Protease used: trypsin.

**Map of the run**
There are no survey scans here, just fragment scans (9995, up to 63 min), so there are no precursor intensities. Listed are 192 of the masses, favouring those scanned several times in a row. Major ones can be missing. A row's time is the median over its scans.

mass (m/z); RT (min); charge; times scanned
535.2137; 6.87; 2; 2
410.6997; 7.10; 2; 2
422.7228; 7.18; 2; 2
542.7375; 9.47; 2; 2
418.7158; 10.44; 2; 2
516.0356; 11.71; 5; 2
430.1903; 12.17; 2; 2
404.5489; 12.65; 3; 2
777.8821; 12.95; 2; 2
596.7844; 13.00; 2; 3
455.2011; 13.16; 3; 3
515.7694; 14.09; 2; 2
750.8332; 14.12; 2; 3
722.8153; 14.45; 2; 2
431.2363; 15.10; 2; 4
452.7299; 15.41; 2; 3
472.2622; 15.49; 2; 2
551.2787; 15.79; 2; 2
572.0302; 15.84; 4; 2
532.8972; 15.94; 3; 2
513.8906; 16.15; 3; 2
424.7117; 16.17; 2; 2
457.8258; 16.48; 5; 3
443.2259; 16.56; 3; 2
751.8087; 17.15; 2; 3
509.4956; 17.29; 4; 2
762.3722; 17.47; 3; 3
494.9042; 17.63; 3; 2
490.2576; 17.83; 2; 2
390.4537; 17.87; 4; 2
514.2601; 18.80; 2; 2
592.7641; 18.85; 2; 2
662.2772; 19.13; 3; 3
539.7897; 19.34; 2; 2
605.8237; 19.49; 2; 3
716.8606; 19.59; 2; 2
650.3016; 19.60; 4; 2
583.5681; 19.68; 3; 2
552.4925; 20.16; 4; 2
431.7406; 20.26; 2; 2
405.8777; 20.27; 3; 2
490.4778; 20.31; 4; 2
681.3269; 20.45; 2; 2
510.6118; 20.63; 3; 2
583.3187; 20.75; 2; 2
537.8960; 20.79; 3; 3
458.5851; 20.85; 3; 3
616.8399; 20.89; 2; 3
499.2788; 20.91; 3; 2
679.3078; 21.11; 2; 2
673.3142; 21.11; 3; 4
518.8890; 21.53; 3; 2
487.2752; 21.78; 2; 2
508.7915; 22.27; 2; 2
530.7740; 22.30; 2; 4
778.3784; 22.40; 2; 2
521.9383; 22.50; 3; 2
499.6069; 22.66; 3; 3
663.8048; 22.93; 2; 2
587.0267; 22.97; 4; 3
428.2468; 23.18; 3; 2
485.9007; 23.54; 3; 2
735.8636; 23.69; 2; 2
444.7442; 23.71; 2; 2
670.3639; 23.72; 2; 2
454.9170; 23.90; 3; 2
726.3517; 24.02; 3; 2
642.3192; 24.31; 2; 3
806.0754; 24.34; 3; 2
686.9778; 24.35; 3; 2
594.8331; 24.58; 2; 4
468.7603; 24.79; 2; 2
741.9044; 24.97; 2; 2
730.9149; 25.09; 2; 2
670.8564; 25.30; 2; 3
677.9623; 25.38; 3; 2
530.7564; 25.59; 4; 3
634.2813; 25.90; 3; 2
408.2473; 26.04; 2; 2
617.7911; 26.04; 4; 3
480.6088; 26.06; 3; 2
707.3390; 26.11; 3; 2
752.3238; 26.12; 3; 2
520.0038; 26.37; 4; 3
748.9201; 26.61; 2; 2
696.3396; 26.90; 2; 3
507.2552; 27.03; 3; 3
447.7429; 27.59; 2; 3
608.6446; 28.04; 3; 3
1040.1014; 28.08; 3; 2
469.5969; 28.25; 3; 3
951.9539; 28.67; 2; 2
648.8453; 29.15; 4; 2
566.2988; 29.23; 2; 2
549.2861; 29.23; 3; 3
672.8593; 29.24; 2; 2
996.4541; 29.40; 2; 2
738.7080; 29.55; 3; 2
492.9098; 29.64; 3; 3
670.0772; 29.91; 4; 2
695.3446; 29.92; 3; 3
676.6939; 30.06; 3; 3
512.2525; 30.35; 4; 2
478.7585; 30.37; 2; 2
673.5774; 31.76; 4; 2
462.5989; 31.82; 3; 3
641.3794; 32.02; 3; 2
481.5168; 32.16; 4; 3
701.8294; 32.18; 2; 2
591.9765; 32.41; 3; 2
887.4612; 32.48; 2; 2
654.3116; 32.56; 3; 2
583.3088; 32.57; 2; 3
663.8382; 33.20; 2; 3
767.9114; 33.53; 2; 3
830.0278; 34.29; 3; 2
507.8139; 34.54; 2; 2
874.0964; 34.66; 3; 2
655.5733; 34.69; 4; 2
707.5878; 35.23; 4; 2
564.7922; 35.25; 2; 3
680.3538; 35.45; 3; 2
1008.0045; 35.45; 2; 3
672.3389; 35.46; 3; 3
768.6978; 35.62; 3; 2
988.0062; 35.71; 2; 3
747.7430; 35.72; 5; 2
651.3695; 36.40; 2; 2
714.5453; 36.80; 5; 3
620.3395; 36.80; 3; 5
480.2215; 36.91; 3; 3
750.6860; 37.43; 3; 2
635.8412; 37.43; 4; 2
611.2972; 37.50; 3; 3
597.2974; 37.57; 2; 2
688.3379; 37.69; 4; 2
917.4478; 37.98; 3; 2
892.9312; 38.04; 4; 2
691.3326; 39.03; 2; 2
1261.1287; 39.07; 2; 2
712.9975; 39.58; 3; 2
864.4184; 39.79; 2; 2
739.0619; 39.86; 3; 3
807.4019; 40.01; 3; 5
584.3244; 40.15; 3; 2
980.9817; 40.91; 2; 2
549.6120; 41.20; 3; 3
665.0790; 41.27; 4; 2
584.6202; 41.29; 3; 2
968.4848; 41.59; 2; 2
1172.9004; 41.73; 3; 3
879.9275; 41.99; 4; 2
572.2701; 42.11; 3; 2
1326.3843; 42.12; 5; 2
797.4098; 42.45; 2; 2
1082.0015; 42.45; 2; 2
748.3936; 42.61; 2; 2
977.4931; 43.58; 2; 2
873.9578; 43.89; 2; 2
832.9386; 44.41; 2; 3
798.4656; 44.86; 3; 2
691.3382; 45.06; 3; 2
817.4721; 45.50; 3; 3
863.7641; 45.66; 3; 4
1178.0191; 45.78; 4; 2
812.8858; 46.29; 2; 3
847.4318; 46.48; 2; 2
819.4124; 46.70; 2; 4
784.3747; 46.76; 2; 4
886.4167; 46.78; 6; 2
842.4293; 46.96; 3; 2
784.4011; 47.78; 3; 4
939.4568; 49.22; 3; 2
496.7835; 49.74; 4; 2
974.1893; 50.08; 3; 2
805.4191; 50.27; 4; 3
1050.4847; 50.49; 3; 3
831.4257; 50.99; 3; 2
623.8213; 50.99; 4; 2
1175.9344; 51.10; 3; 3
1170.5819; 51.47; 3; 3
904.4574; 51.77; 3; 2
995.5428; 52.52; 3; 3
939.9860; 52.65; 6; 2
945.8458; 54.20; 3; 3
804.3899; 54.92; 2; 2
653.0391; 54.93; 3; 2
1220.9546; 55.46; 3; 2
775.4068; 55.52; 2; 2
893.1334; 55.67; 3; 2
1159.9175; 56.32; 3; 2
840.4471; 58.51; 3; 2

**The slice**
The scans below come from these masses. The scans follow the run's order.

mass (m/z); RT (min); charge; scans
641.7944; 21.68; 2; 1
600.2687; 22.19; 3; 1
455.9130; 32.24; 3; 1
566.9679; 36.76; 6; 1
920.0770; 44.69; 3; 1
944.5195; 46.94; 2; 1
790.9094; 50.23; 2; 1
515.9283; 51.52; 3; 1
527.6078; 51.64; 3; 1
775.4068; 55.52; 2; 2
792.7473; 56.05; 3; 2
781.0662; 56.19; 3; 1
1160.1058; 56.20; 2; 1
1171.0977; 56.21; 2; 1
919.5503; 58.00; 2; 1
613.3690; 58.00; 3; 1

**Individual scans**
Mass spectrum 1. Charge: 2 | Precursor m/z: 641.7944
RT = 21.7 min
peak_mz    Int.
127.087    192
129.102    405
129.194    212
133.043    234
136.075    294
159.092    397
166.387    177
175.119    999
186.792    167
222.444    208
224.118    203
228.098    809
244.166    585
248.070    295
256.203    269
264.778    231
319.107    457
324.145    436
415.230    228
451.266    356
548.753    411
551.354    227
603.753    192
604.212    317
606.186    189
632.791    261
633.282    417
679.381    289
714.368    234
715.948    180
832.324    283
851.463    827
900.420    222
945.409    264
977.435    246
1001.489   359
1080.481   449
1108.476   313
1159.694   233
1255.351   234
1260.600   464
Rank 1: WHEEVEIYR, carrying a sodium ion in place of a proton (+21.982 Da) at an undetermined site (confidence 90%)
Explained peaks: y1 at 175.12; a8 at 1080.48; b2 at 324.15; precursor-NH3^2+ at 633.28; y8^2+ at 548.75; Imm-W at 159.09; y3 at 451.27; b4 at 604.21; b8 at 1108.48; Imm-Y at 136.08; y5 at 679.38; b6 at 832.32; b7 at 945.41; precursor-H2O^2+ at 632.79

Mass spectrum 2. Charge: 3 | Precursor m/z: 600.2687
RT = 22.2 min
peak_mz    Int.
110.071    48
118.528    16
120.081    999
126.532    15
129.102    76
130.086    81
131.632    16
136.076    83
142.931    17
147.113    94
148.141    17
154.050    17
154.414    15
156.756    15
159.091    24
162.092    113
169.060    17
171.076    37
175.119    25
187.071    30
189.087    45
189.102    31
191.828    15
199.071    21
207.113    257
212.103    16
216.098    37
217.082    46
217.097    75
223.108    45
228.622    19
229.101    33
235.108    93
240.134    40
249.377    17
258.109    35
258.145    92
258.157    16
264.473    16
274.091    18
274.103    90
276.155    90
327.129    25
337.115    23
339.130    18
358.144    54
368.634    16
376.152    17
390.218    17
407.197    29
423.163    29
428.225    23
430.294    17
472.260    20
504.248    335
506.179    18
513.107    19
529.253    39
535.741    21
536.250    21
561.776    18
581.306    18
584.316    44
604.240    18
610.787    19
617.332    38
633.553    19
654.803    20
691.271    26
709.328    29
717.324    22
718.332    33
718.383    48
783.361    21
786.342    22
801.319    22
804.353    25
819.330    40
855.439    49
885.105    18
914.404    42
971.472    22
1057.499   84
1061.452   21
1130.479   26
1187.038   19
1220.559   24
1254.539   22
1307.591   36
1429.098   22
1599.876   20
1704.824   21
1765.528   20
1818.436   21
Rank 1: FSEGASYSDHTLPMEK (confidence 99%)
Explained peaks: Imm-F at 120.08; y4 at 504.25; a2 at 207.11; y1 at 147.11; b2 at 235.11; y2-H2O at 258.15; y2 at 276.16; SEG internal at 274.10; y9 at 1057.50; Imm-Y at 136.08; y1-NH3 at 130.09; y1-H2O at 129.10; b2-H2O at 217.10; PME internal at 358.14; y7 at 855.44; y6 at 718.38; Imm-H at 110.07; SE internal at 217.08; SE-CO internal at 189.09; y9^2+ at 529.25; y5 at 617.33; GAS internal at 216.10; y11 at 1307.59; EGA internal at 258.11; y13^2+ at 718.33; PM internal at 229.10; EG internal at 187.07; y13-H2O^2+ at 709.33; y3 at 407.20; y10 at 1220.56; y7^2+ at 428.23; SE-H2O internal at 199.07; y10^2+ at 610.79; EG-H2O internal at 169.06

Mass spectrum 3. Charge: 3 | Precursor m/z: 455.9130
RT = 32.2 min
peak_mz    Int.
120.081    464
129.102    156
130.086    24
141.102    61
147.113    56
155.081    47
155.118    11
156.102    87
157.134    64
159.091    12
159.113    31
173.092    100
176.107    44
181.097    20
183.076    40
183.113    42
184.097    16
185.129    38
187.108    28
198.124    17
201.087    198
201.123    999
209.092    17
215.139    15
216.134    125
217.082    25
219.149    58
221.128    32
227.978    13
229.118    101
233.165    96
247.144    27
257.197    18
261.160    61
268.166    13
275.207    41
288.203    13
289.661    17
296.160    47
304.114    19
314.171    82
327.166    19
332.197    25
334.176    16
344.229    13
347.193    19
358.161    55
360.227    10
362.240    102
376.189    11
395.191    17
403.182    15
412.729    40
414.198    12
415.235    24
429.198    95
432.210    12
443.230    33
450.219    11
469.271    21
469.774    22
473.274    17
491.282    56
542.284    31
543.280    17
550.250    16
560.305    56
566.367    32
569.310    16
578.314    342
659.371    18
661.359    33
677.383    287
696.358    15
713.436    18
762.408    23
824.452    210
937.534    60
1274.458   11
Rank 1: DIEALFVSESKK (confidence 99%)
Explained peaks: a2 at 201.12; Imm-F at 120.08; y5 at 578.31; y6 at 677.38; y7 at 824.45; EA internal at 201.09; y1-H2O at 129.10; SK internal at 216.13; y3 at 362.24; b2 at 229.12; EA-CO internal at 173.09; LF-CO internal at 233.17; b4 at 429.20; IEA internal at 314.17; AL-CO internal at 157.13; LF internal at 261.16; y8 at 937.53; FV-CO internal at 219.15; y5-H2O at 560.31; y1 at 147.11; y4 at 491.28; b3 at 358.16; IEA-H2O internal at 296.16; y2 at 275.21; EA-H2O internal at 183.08; y7^2+ at 412.73; AL internal at 185.13; VS-CO internal at 159.11; b5 at 542.28; VS internal at 187.11; FV internal at 247.14; SE internal at 217.08; ALF internal at 332.20; y1-NH3 at 130.09; y8^2+ M+1 at 469.77; y8^2+ at 469.27; SES internal at 304.11; y2-H2O at 257.20; y6-H2O at 659.37; y5^2+ at 289.66; y4-H2O at 473.27; SK-H2O internal at 198.12; y10^2+ at 569.31; FVS internal at 334.18; VSES internal at 403.18; y3-H2O at 344.23; SESK internal at 432.21; LFV internal at 360.23

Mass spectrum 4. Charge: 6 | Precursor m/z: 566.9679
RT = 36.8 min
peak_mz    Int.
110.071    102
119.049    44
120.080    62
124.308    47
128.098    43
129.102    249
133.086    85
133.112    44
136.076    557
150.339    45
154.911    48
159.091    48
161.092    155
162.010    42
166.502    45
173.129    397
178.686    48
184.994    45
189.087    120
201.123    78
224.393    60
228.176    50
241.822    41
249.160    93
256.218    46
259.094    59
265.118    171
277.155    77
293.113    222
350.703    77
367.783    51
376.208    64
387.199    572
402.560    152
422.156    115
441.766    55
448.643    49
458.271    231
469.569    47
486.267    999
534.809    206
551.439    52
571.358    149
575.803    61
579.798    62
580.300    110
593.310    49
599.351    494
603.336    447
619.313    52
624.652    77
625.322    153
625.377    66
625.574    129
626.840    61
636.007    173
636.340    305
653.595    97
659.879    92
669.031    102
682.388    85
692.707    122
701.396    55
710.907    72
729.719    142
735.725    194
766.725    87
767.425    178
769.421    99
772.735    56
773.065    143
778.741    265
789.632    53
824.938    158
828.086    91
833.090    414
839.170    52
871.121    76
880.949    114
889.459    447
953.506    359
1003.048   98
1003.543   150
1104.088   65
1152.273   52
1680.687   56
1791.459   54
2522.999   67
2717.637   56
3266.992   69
Rank 1: RTEVLTSLYEEAVKEDNTIHWTRPQKPR (confidence 99%)
Explained peaks: b4 at 486.27; b3 at 387.20; Imm-Y at 136.08; b5 at 599.35; y9^2+ at 603.34; y14^2+ at 889.46; y20^3+ at 833.09; SL-CO internal at 173.13; y15^2+ at 953.51; y15^3+ M+1 at 636.34; y19^3+ at 778.74; a4 at 458.27; YE internal at 293.11; y8^2+ at 534.81; y18^3+ at 735.73; y12^2+ at 767.43; y15^3+ at 636.01; YE-CO internal at 265.12; y13^2+ at 824.94; TS-CO internal at 161.09; y9^3+ at 402.56; y16^2+ M+1 at 1003.54; a5 at 571.36; y17^3+ at 692.71; TS internal at 189.09; YEE internal at 422.16; y14-NH3^2+ at 880.95; Imm-H at 110.07; y16^3+ at 669.03; b7-H2O at 769.42; y16^2+ at 1003.05; LY-CO internal at 249.16; y10^2+ at 659.88; b6-H2O at 682.39; SL internal at 201.12; LY internal at 277.16; b6^2+ at 350.70; y5 at 625.38; EE internal at 259.09; y11-H2O^2+ at 701.40; y7^2+ at 441.77; y14^3+ at 593.31; Imm-W at 159.09

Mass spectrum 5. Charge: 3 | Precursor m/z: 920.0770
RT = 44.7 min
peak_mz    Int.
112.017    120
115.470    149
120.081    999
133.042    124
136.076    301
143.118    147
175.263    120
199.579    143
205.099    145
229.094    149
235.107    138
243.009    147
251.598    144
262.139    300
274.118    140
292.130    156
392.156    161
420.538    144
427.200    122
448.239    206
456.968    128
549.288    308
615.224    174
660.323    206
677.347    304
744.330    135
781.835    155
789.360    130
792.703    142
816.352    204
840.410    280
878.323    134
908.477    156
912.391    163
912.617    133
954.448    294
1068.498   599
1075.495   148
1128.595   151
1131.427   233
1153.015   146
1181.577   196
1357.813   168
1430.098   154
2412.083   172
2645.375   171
Rank 1: FGSYC[+57.0215]PTTC[+57.0215]GIADFLNNYQTSVDK (confidence 99%)
Explained peaks: Imm-F at 120.08; y9 at 1068.50; y5 at 549.29; y6 at 677.35; Imm-Y at 136.08; y2 at 262.14; y8 at 954.45; y7 at 840.41; b10 at 1131.43; y6-NH3 at 660.32; y4 at 448.24; y10 at 1181.58; b5 at 615.22; NNY internal at 392.16; b3 at 292.13; NN internal at 229.09; b2 at 205.10; b3-H2O at 274.12; Imm-C(cam) at 133.04

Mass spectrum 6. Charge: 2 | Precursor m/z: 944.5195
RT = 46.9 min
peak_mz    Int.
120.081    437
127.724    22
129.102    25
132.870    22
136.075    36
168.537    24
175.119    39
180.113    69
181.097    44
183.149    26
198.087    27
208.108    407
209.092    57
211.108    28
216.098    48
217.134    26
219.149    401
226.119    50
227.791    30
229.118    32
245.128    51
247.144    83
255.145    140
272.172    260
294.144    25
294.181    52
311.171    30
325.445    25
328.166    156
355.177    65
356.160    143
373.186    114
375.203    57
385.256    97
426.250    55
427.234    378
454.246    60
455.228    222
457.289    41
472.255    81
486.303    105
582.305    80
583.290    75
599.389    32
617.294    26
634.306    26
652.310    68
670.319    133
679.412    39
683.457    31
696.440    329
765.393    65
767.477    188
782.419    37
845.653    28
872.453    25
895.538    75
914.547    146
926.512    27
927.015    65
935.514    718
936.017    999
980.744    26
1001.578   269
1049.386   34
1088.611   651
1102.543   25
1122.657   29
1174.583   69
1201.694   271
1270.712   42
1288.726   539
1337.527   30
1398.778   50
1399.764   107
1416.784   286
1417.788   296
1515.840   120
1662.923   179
Rank 1: QPFVQSLSSFAPITLPR (confidence 99%)
Explained peaks: precursor-H2O^2+ M+1 at 936.02; precursor-H2O^2+ at 935.51; y10 at 1088.61; y12 at 1288.73; Imm-F at 120.08; b2-H2O at 208.11; FV-CO internal at 219.15; y6 at 696.44; y13 M+1 at 1417.79; y13 at 1416.78; y11 at 1201.69; y9 at 1001.58; y2 at 272.17; b4-NH3 at 455.23; y7 at 767.48; y15 at 1662.92; y8 at 914.55; b3-NH3 at 356.16; y2-NH3 at 255.15; b6-NH3 at 670.32; y14 at 1515.84; b3 at 373.19; y13-NH3 at 1399.76; y4 at 486.30; y3 at 385.26; FV internal at 247.14; b4 at 472.26; b5-H2O at 582.31; b5-NH3 at 583.29; b11-H2O at 1174.58; b3-H2O at 355.18; b4-H2O at 454.25; b2-NH3 at 209.09; FVQ internal at 375.20; PF internal at 245.13; b2 at 226.12; y13-H2O at 1398.78; QS internal at 216.10; y12-H2O at 1270.71; y1 at 175.12; y6-NH3 at 679.41; b7-H2O at 782.42; y5 at 599.39; QS-H2O internal at 198.09; PF-CO internal at 217.13

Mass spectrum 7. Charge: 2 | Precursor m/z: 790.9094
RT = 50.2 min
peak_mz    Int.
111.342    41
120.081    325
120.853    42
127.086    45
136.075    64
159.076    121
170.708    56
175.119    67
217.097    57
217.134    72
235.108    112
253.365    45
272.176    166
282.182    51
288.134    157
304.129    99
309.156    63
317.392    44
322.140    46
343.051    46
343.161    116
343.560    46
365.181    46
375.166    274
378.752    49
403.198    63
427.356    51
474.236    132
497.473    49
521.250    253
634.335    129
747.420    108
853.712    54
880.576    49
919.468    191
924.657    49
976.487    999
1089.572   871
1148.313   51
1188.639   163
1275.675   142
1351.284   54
Rank 1: ASFSVLGD[+57.0215]ILGSAMR (confidence 90%)
Explained peaks: y9 at 976.49; y10 at 1089.57; Imm-F at 120.08; b4-H2O at 375.17; y5 at 521.25; y8 at 919.47; y11 at 1188.64; b3-H2O at 288.13; b5-H2O at 474.24; y6 at 634.34; b2 at 159.08; LGD[+57.0215] internal at 343.16; SF internal at 235.11; y7 at 747.42; SFS-H2O internal at 304.13; y1 at 175.12; SF-H2O internal at 217.10; SFS internal at 322.14

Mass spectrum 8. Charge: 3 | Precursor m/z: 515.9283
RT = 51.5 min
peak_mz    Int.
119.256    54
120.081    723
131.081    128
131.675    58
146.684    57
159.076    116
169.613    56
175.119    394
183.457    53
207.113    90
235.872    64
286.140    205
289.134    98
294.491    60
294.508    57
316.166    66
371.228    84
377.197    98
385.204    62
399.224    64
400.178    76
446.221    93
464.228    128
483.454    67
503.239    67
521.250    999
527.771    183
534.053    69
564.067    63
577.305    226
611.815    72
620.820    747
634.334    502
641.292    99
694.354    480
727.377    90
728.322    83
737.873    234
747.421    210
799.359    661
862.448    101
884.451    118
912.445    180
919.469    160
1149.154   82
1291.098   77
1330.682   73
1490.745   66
Rank 1: not identified

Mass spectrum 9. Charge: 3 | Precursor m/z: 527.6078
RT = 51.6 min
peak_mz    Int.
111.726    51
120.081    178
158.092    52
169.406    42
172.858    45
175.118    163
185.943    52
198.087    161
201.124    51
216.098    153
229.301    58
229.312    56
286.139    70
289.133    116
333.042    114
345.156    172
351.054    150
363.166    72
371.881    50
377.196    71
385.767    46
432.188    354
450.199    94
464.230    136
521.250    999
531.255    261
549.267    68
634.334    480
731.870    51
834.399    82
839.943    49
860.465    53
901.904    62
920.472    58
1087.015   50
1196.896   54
Same neutral mass as scan 7, in a different charge state. A modification may sit on another residue here, which would move the fragments between the two sites. Shared peaks include scan 7's y1, y5 and y6.
Rank 1: [+57.0215]-ASFSVLGDILGSAMR (confidence 75%); another sequence or form (confidence 25%)
Explained peaks: y5 at 521.25; y6 at 634.33; b4-H2O at 432.19; b5-H2O at 531.26; Imm-F at 120.08; b3-H2O at 345.16; y1 at 175.12; b2-H2O at 198.09; b2 at 216.10; y4 at 464.23; y2-NH3 at 289.13; b4 at 450.20; b8 at 834.40; b3 at 363.17; y3 at 377.20; LGD internal at 286.14; b5 at 549.27; y1-NH3 at 158.09

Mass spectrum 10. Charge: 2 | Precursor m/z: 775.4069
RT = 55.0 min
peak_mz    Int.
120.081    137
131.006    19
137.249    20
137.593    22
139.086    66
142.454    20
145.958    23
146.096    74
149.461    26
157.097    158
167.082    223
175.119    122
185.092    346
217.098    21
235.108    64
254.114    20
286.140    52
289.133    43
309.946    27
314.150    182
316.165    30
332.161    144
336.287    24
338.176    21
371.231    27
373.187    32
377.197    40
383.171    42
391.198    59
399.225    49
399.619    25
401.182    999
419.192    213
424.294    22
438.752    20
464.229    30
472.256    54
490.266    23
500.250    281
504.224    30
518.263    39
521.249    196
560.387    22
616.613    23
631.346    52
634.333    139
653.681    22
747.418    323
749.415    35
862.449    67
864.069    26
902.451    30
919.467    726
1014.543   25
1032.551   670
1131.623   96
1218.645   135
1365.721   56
Compared with scan 7, this peptide measures about 31.01 Da lighter. Shared peaks include scan 7's y1, y5, y6 and y7.
Rank 1: [+26.0157]-ASFSVLGDILGSAMR (confidence 85%); another sequence or form (confidence 15%)
Explained peaks: b4-H2O at 401.18; y9 at 919.47; y10 at 1032.55; b2 at 185.09; y7 at 747.42; b5-H2O at 500.25; b2-H2O at 167.08; b4 at 419.19; y5 at 521.25; b3-H2O at 314.15; a2 at 157.10; b3 at 332.16; y6 at 634.33; Imm-F at 120.08; y12 at 1218.65; y1 at 175.12; y11 at 1131.62; y8 at 862.45; SF internal at 235.11; a4 at 391.20; y13 at 1365.72; b6 at 631.35; LGD internal at 286.14; LGDI internal at 399.23; y2-NH3 at 289.13; y3 at 377.20; b5 at 518.26; y4 at 464.23; y5-NH3 at 504.22; ILGS internal at 371.23; y10-H2O at 1014.54; a5 at 490.27; SF-H2O internal at 217.10

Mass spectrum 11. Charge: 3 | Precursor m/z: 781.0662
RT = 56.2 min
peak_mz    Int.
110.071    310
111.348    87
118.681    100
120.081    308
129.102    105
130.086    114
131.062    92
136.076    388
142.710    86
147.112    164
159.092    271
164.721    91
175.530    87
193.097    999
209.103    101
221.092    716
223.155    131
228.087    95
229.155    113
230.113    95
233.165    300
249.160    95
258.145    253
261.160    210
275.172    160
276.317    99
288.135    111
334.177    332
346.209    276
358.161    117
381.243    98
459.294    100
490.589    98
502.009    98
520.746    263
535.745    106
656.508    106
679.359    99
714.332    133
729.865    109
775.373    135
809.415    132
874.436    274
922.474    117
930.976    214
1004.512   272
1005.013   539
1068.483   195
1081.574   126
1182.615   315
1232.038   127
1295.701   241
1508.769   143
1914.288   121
Rank 1: GYIFIDEAHITEALTWLAQK with a sodium ion in place of a proton (+21.982 Da); the site is not settled (confidence 90%)
Explained peaks: a2 at 193.10; b2 at 221.09; y17^2+ M+1 at 1005.01; Imm-Y at 136.08; b3 at 334.18; y10 at 1182.62; Imm-H at 110.07; Imm-F at 120.08; IF-CO internal at 233.17; y3 at 346.21; y15^2+ at 874.44; y17^2+ at 1004.51; Imm-W at 159.09; y2-NH3 at 258.15; y11 at 1295.70; y16^2+ at 930.98; IF internal at 261.16; y1 at 147.11; y2 at 275.17; y9 at 1081.57; IDE internal at 358.16; y1-NH3 at 130.09; TW internal at 288.14; y1-H2O at 129.10; AH internal at 209.10; y4 at 459.29

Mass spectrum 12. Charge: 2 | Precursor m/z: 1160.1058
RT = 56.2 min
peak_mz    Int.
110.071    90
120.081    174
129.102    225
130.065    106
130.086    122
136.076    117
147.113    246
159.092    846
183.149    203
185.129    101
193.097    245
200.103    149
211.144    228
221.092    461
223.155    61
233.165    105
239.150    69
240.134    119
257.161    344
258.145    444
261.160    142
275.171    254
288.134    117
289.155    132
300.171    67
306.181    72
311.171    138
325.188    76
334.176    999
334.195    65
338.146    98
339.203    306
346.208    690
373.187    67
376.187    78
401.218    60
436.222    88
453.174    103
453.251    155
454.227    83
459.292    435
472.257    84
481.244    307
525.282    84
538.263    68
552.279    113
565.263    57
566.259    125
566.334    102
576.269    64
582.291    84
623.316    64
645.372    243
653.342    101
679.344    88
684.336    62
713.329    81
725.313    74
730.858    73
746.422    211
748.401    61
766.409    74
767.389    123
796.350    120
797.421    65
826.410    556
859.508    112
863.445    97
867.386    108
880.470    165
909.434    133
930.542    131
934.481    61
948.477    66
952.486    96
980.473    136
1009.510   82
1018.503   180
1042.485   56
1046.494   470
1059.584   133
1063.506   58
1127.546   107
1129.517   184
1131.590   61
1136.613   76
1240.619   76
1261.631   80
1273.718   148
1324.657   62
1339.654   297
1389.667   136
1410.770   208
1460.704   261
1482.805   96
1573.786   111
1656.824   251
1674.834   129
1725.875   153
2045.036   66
Relative to scan 11, the neutral mass is about 21.98 Da lighter. Recurring here: that scan's b2, b3, y1, y2, y3 and y4. Shifted by that mass, divided by the ion's charge: that scan's y9 to 1059.58, y11 to 1273.72, y15^2+ to 863.45.
Rank 1: GYIFIDEAHITEALTWLAQK (confidence 99%)
Explained peaks: b3 at 334.18; Imm-W at 159.09; y3 at 346.21; b9 at 1046.49; b2 at 221.09; y2-NH3 at 258.15; y4 at 459.29; y2-H2O at 257.16; b4 at 481.24; b13 at 1460.70; y2 at 275.17; b15-H2O at 1656.82; y1 at 147.11; a2 at 193.10; y5 at 645.37; y1-H2O at 129.10; y6 at 746.42; y12 at 1410.77; a9 at 1018.50; Imm-F at 120.08; a4 at 453.25; y15 at 1725.88; AQ internal at 200.10; y11 at 1273.72; IF internal at 261.16; b12 at 1389.67; b8 at 909.43; y9 at 1059.58; y8 at 930.54; b15 at 1674.83; y1-NH3 at 130.09; Imm-Y at 136.08; TW internal at 288.13; y7 at 859.51; b14 at 1573.79; IF-CO internal at 233.17; DEAH internal at 453.17; AL internal at 185.13; EAH internal at 338.15; y15^2+ at 863.45; Imm-H at 110.07; ALTW internal at 472.26; FID internal at 376.19; b13^2+ at 730.86; a3 at 306.18; WL internal at 300.17; b18 at 2045.04; y14-NH3^2+ at 797.42; y19^2+ at 1131.59; LTW internal at 401.22

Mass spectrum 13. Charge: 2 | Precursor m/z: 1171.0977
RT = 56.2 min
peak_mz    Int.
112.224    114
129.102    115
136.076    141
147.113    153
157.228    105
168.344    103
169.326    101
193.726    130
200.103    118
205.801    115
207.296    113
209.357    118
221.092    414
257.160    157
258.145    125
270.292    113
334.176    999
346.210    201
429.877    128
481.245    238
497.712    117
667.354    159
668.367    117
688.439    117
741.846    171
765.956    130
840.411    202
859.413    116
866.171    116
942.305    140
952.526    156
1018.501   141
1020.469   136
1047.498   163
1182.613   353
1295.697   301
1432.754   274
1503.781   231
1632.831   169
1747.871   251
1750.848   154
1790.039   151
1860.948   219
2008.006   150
Same neutral mass as scan 11, at another charge and at about the same time. Shared peaks include scan 11's b2, b3, y1, y3, y10 and y11.
Rank 1: GYIFIDEAHITEALTWLAQK + a sodium ion in place of a proton (+21.982 Da) (site open) (confidence 90%)
Explained peaks: b3 at 334.18; b2 at 221.09; y10 at 1182.61; y11 at 1295.70; y12 at 1432.75; y15 at 1747.87; b4 at 481.25; y13 at 1503.78; y16 at 1860.95; y3 at 346.21; b13^2+ at 741.85; y14 at 1632.83; y2-H2O at 257.16; y1 at 147.11; y17 at 2008.01; Imm-Y at 136.08; y2-NH3 at 258.15; AQ internal at 200.10; y1-H2O at 129.10

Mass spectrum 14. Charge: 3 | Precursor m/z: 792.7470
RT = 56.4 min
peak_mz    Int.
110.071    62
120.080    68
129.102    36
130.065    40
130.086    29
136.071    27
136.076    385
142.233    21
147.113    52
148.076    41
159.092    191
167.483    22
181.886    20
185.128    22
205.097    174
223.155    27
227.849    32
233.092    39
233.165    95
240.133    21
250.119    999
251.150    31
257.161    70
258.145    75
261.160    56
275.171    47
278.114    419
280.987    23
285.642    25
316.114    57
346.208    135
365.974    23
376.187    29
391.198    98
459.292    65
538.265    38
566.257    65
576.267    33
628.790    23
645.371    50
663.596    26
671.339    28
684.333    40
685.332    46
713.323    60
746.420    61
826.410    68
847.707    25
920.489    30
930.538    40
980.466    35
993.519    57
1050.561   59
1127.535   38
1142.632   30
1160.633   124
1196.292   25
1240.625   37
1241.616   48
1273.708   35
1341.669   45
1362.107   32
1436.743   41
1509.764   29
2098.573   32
Relative to scan 12, the neutral mass is about 57.02 Da heavier. The peaks in common include scan 12's y1, y2, y3, y4, y5, y6, y8 and y11. Shifted by that mass: scan 12's b2 to 278.11, b3 to 391.20, b4 to 538.27.
Rank 1: [+57.0215]-GYIFIDEAHITEALTWLAQK (confidence 75%); another sequence or form (confidence 25%)
Explained peaks: a2 at 250.12; b2 at 278.11; Imm-Y at 136.08; Imm-W at 159.09; y3 at 346.21; y10 at 1160.63; b3 at 391.20; IF-CO internal at 233.17; y2-NH3 at 258.15; y2-H2O at 257.16; Imm-F at 120.08; y4 at 459.29; Imm-H at 110.07; y6 at 746.42; DEA internal at 316.11; y17^2+ at 993.52; IF internal at 261.16; y1 at 147.11; y5 at 645.37; y2 at 275.17; y8 at 930.54; b4 at 538.27; y1-H2O at 129.10; y11 at 1273.71; HI internal at 251.15; y10-H2O at 1142.63; y1-NH3 at 130.09; FID internal at 376.19; HI-CO internal at 223.16; AL internal at 185.13

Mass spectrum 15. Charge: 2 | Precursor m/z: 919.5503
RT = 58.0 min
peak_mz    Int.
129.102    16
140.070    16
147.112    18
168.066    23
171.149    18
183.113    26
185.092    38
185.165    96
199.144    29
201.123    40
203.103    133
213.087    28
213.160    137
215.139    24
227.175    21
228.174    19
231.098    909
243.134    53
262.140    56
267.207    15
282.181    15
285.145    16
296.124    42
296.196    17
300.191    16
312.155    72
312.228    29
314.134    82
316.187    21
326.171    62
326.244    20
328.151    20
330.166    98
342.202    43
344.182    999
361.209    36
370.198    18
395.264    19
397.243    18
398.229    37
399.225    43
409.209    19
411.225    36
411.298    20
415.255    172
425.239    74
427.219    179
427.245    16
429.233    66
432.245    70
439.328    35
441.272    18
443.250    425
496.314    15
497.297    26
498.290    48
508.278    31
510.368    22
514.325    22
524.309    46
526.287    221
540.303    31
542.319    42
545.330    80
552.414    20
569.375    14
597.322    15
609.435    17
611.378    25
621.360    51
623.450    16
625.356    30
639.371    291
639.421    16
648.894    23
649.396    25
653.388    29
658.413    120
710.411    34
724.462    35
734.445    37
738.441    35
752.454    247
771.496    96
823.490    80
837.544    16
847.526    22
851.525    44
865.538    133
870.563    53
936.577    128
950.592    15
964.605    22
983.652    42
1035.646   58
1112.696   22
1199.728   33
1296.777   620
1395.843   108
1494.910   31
Rank 1: TELVVPSELVLLLAVDK (confidence 99%)
Explained peaks: b3 at 344.18; b2 at 231.10; y12 at 1296.78; b4 at 443.25; b6 at 639.37; PSELV internal at 526.29; PSEL internal at 427.22; a4 at 415.26; LV internal at 213.16; a2 at 203.10; y6 at 658.41; y13 at 1395.84; SEL internal at 330.17; y7 at 771.50; LV-CO internal at 185.17; PSE internal at 314.13; y5 at 545.33; b4-H2O at 425.24; SEL-H2O internal at 312.16; y4 at 432.25; SELV internal at 429.23; b3-H2O at 326.17; y2 at 262.14; y8 at 870.56; EL internal at 243.13; b6-H2O at 621.36; b5-H2O at 524.31; ELV internal at 342.20; LAVD internal at 399.23; y9 at 983.65; PSE-H2O internal at 296.12; b5 at 542.32; PS internal at 185.09; y3 at 361.21; LVLL internal at 439.33; y11 at 1199.73; y14 at 1494.91; LVV internal at 312.23; VV internal at 199.14; b2-H2O at 213.09; y12^2+ M+1 at 649.40; a6 at 611.38; EL-CO internal at 215.14; y12^2+ at 648.89; y10 at 1112.70; a5 at 514.33; a3 at 316.19; LL internal at 227.18; LLLA internal at 411.30; LVL internal at 326.24; y1 at 147.11; ELVV internal at 441.27; VV-CO internal at 171.15; VVP internal at 296.20; y1-H2O at 129.10

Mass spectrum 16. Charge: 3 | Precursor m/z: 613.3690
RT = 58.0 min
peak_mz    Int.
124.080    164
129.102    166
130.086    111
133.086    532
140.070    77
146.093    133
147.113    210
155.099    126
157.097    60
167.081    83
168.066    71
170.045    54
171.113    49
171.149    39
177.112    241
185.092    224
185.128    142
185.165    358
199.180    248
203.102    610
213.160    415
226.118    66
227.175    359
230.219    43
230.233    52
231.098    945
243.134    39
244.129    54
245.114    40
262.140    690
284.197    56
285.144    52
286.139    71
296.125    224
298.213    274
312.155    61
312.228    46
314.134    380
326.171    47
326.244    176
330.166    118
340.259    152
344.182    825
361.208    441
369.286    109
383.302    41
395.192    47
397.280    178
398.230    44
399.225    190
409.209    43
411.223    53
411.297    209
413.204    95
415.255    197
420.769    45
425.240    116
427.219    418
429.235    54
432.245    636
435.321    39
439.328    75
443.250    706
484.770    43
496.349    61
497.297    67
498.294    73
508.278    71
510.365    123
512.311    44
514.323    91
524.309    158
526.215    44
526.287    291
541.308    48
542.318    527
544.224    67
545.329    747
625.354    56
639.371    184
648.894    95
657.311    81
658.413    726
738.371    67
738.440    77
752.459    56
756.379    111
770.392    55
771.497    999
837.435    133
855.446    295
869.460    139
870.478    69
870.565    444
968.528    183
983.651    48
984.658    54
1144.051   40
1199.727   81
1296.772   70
The same neutral mass as scan 15, in a different charge state and at about the same time. The peaks in common include that scan's y5, y6, y7, y8, y9, y11, y12 and y12^2+.
Rank 1: TELVVPSELVLLLAVDK (confidence 99%)
Explained peaks: y7 at 771.50; b2 at 231.10; b3 at 344.18; y5 at 545.33; y6 at 658.41; b4 at 443.25; y2 at 262.14; y4 at 432.25; a2 at 203.10; b5 at 542.32; y8 at 870.57; y3 at 361.21; PSEL internal at 427.22; LV internal at 213.16; PSE internal at 314.13; LL internal at 227.18; LV-CO internal at 185.17; b8 at 855.45; PSELV internal at 526.29; LLA internal at 298.21; LL-CO internal at 199.18; PS internal at 185.09; PSE-H2O internal at 296.13; y1 at 147.11; LLLA internal at 411.30; a4 at 415.26; LAVD internal at 399.23; b6 at 639.37; b9 at 968.53; LLAV internal at 397.28; LVL internal at 326.24; y1-H2O at 129.10; b5-H2O at 524.31; LLL internal at 340.26; LA internal at 185.13; b8-H2O at 837.44; SEL internal at 330.17; b4-H2O at 425.24; y1-NH3 at 130.09; VPSE internal at 413.20; y12^2+ at 648.89; a5 at 514.32; PS-H2O internal at 167.08; y11 at 1199.73; LVLL internal at 439.33; AVD internal at 286.14; y12 at 1296.77; SEL-H2O internal at 312.16; PS-CO internal at 157.10; LAV internal at 284.20; y2-H2O at 244.13; SELV internal at 429.24; y9 M+1 at 984.66; AV internal at 171.11; y9 at 983.65; b3-H2O at 326.17; LVV internal at 312.23; y2-NH3 at 245.11; EL internal at 243.13

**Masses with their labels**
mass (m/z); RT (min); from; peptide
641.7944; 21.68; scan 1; WHEEVEIYR with a sodium ion in place of a proton (+21.982 Da); the site is not settled
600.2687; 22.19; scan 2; FSEGASYSDHTLPMEK
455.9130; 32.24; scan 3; DIEALFVSESKK
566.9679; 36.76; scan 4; RTEVLTSLYEEAVKEDNTIHWTRPQKPR
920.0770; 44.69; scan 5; FGSYC[+57.0215]PTTC[+57.0215]GIADFLNNYQTSVDK
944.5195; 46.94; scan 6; QPFVQSLSSFAPITLPR
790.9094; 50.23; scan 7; ASFSVLGD[+57.0215]ILGSAMR
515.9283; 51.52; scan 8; unassigned
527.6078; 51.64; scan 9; [+57.0215]-ASFSVLGDILGSAMR (uncertain)
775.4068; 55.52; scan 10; [+26.0157]-ASFSVLGDILGSAMR
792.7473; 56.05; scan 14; [+57.0215]-GYIFIDEAHITEALTWLAQK (uncertain)
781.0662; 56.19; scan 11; GYIFIDEAHITEALTWLAQK with a sodium ion in place of a proton (+21.982 Da) (unlocalised)
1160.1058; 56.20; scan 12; GYIFIDEAHITEALTWLAQK
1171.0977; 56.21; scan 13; GYIFIDEAHITEALTWLAQK, carrying a sodium ion in place of a proton (+21.982 Da) at an undetermined site
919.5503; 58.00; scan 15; TELVVPSELVLLLAVDK
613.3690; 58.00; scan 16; TELVVPSELVLLLAVDK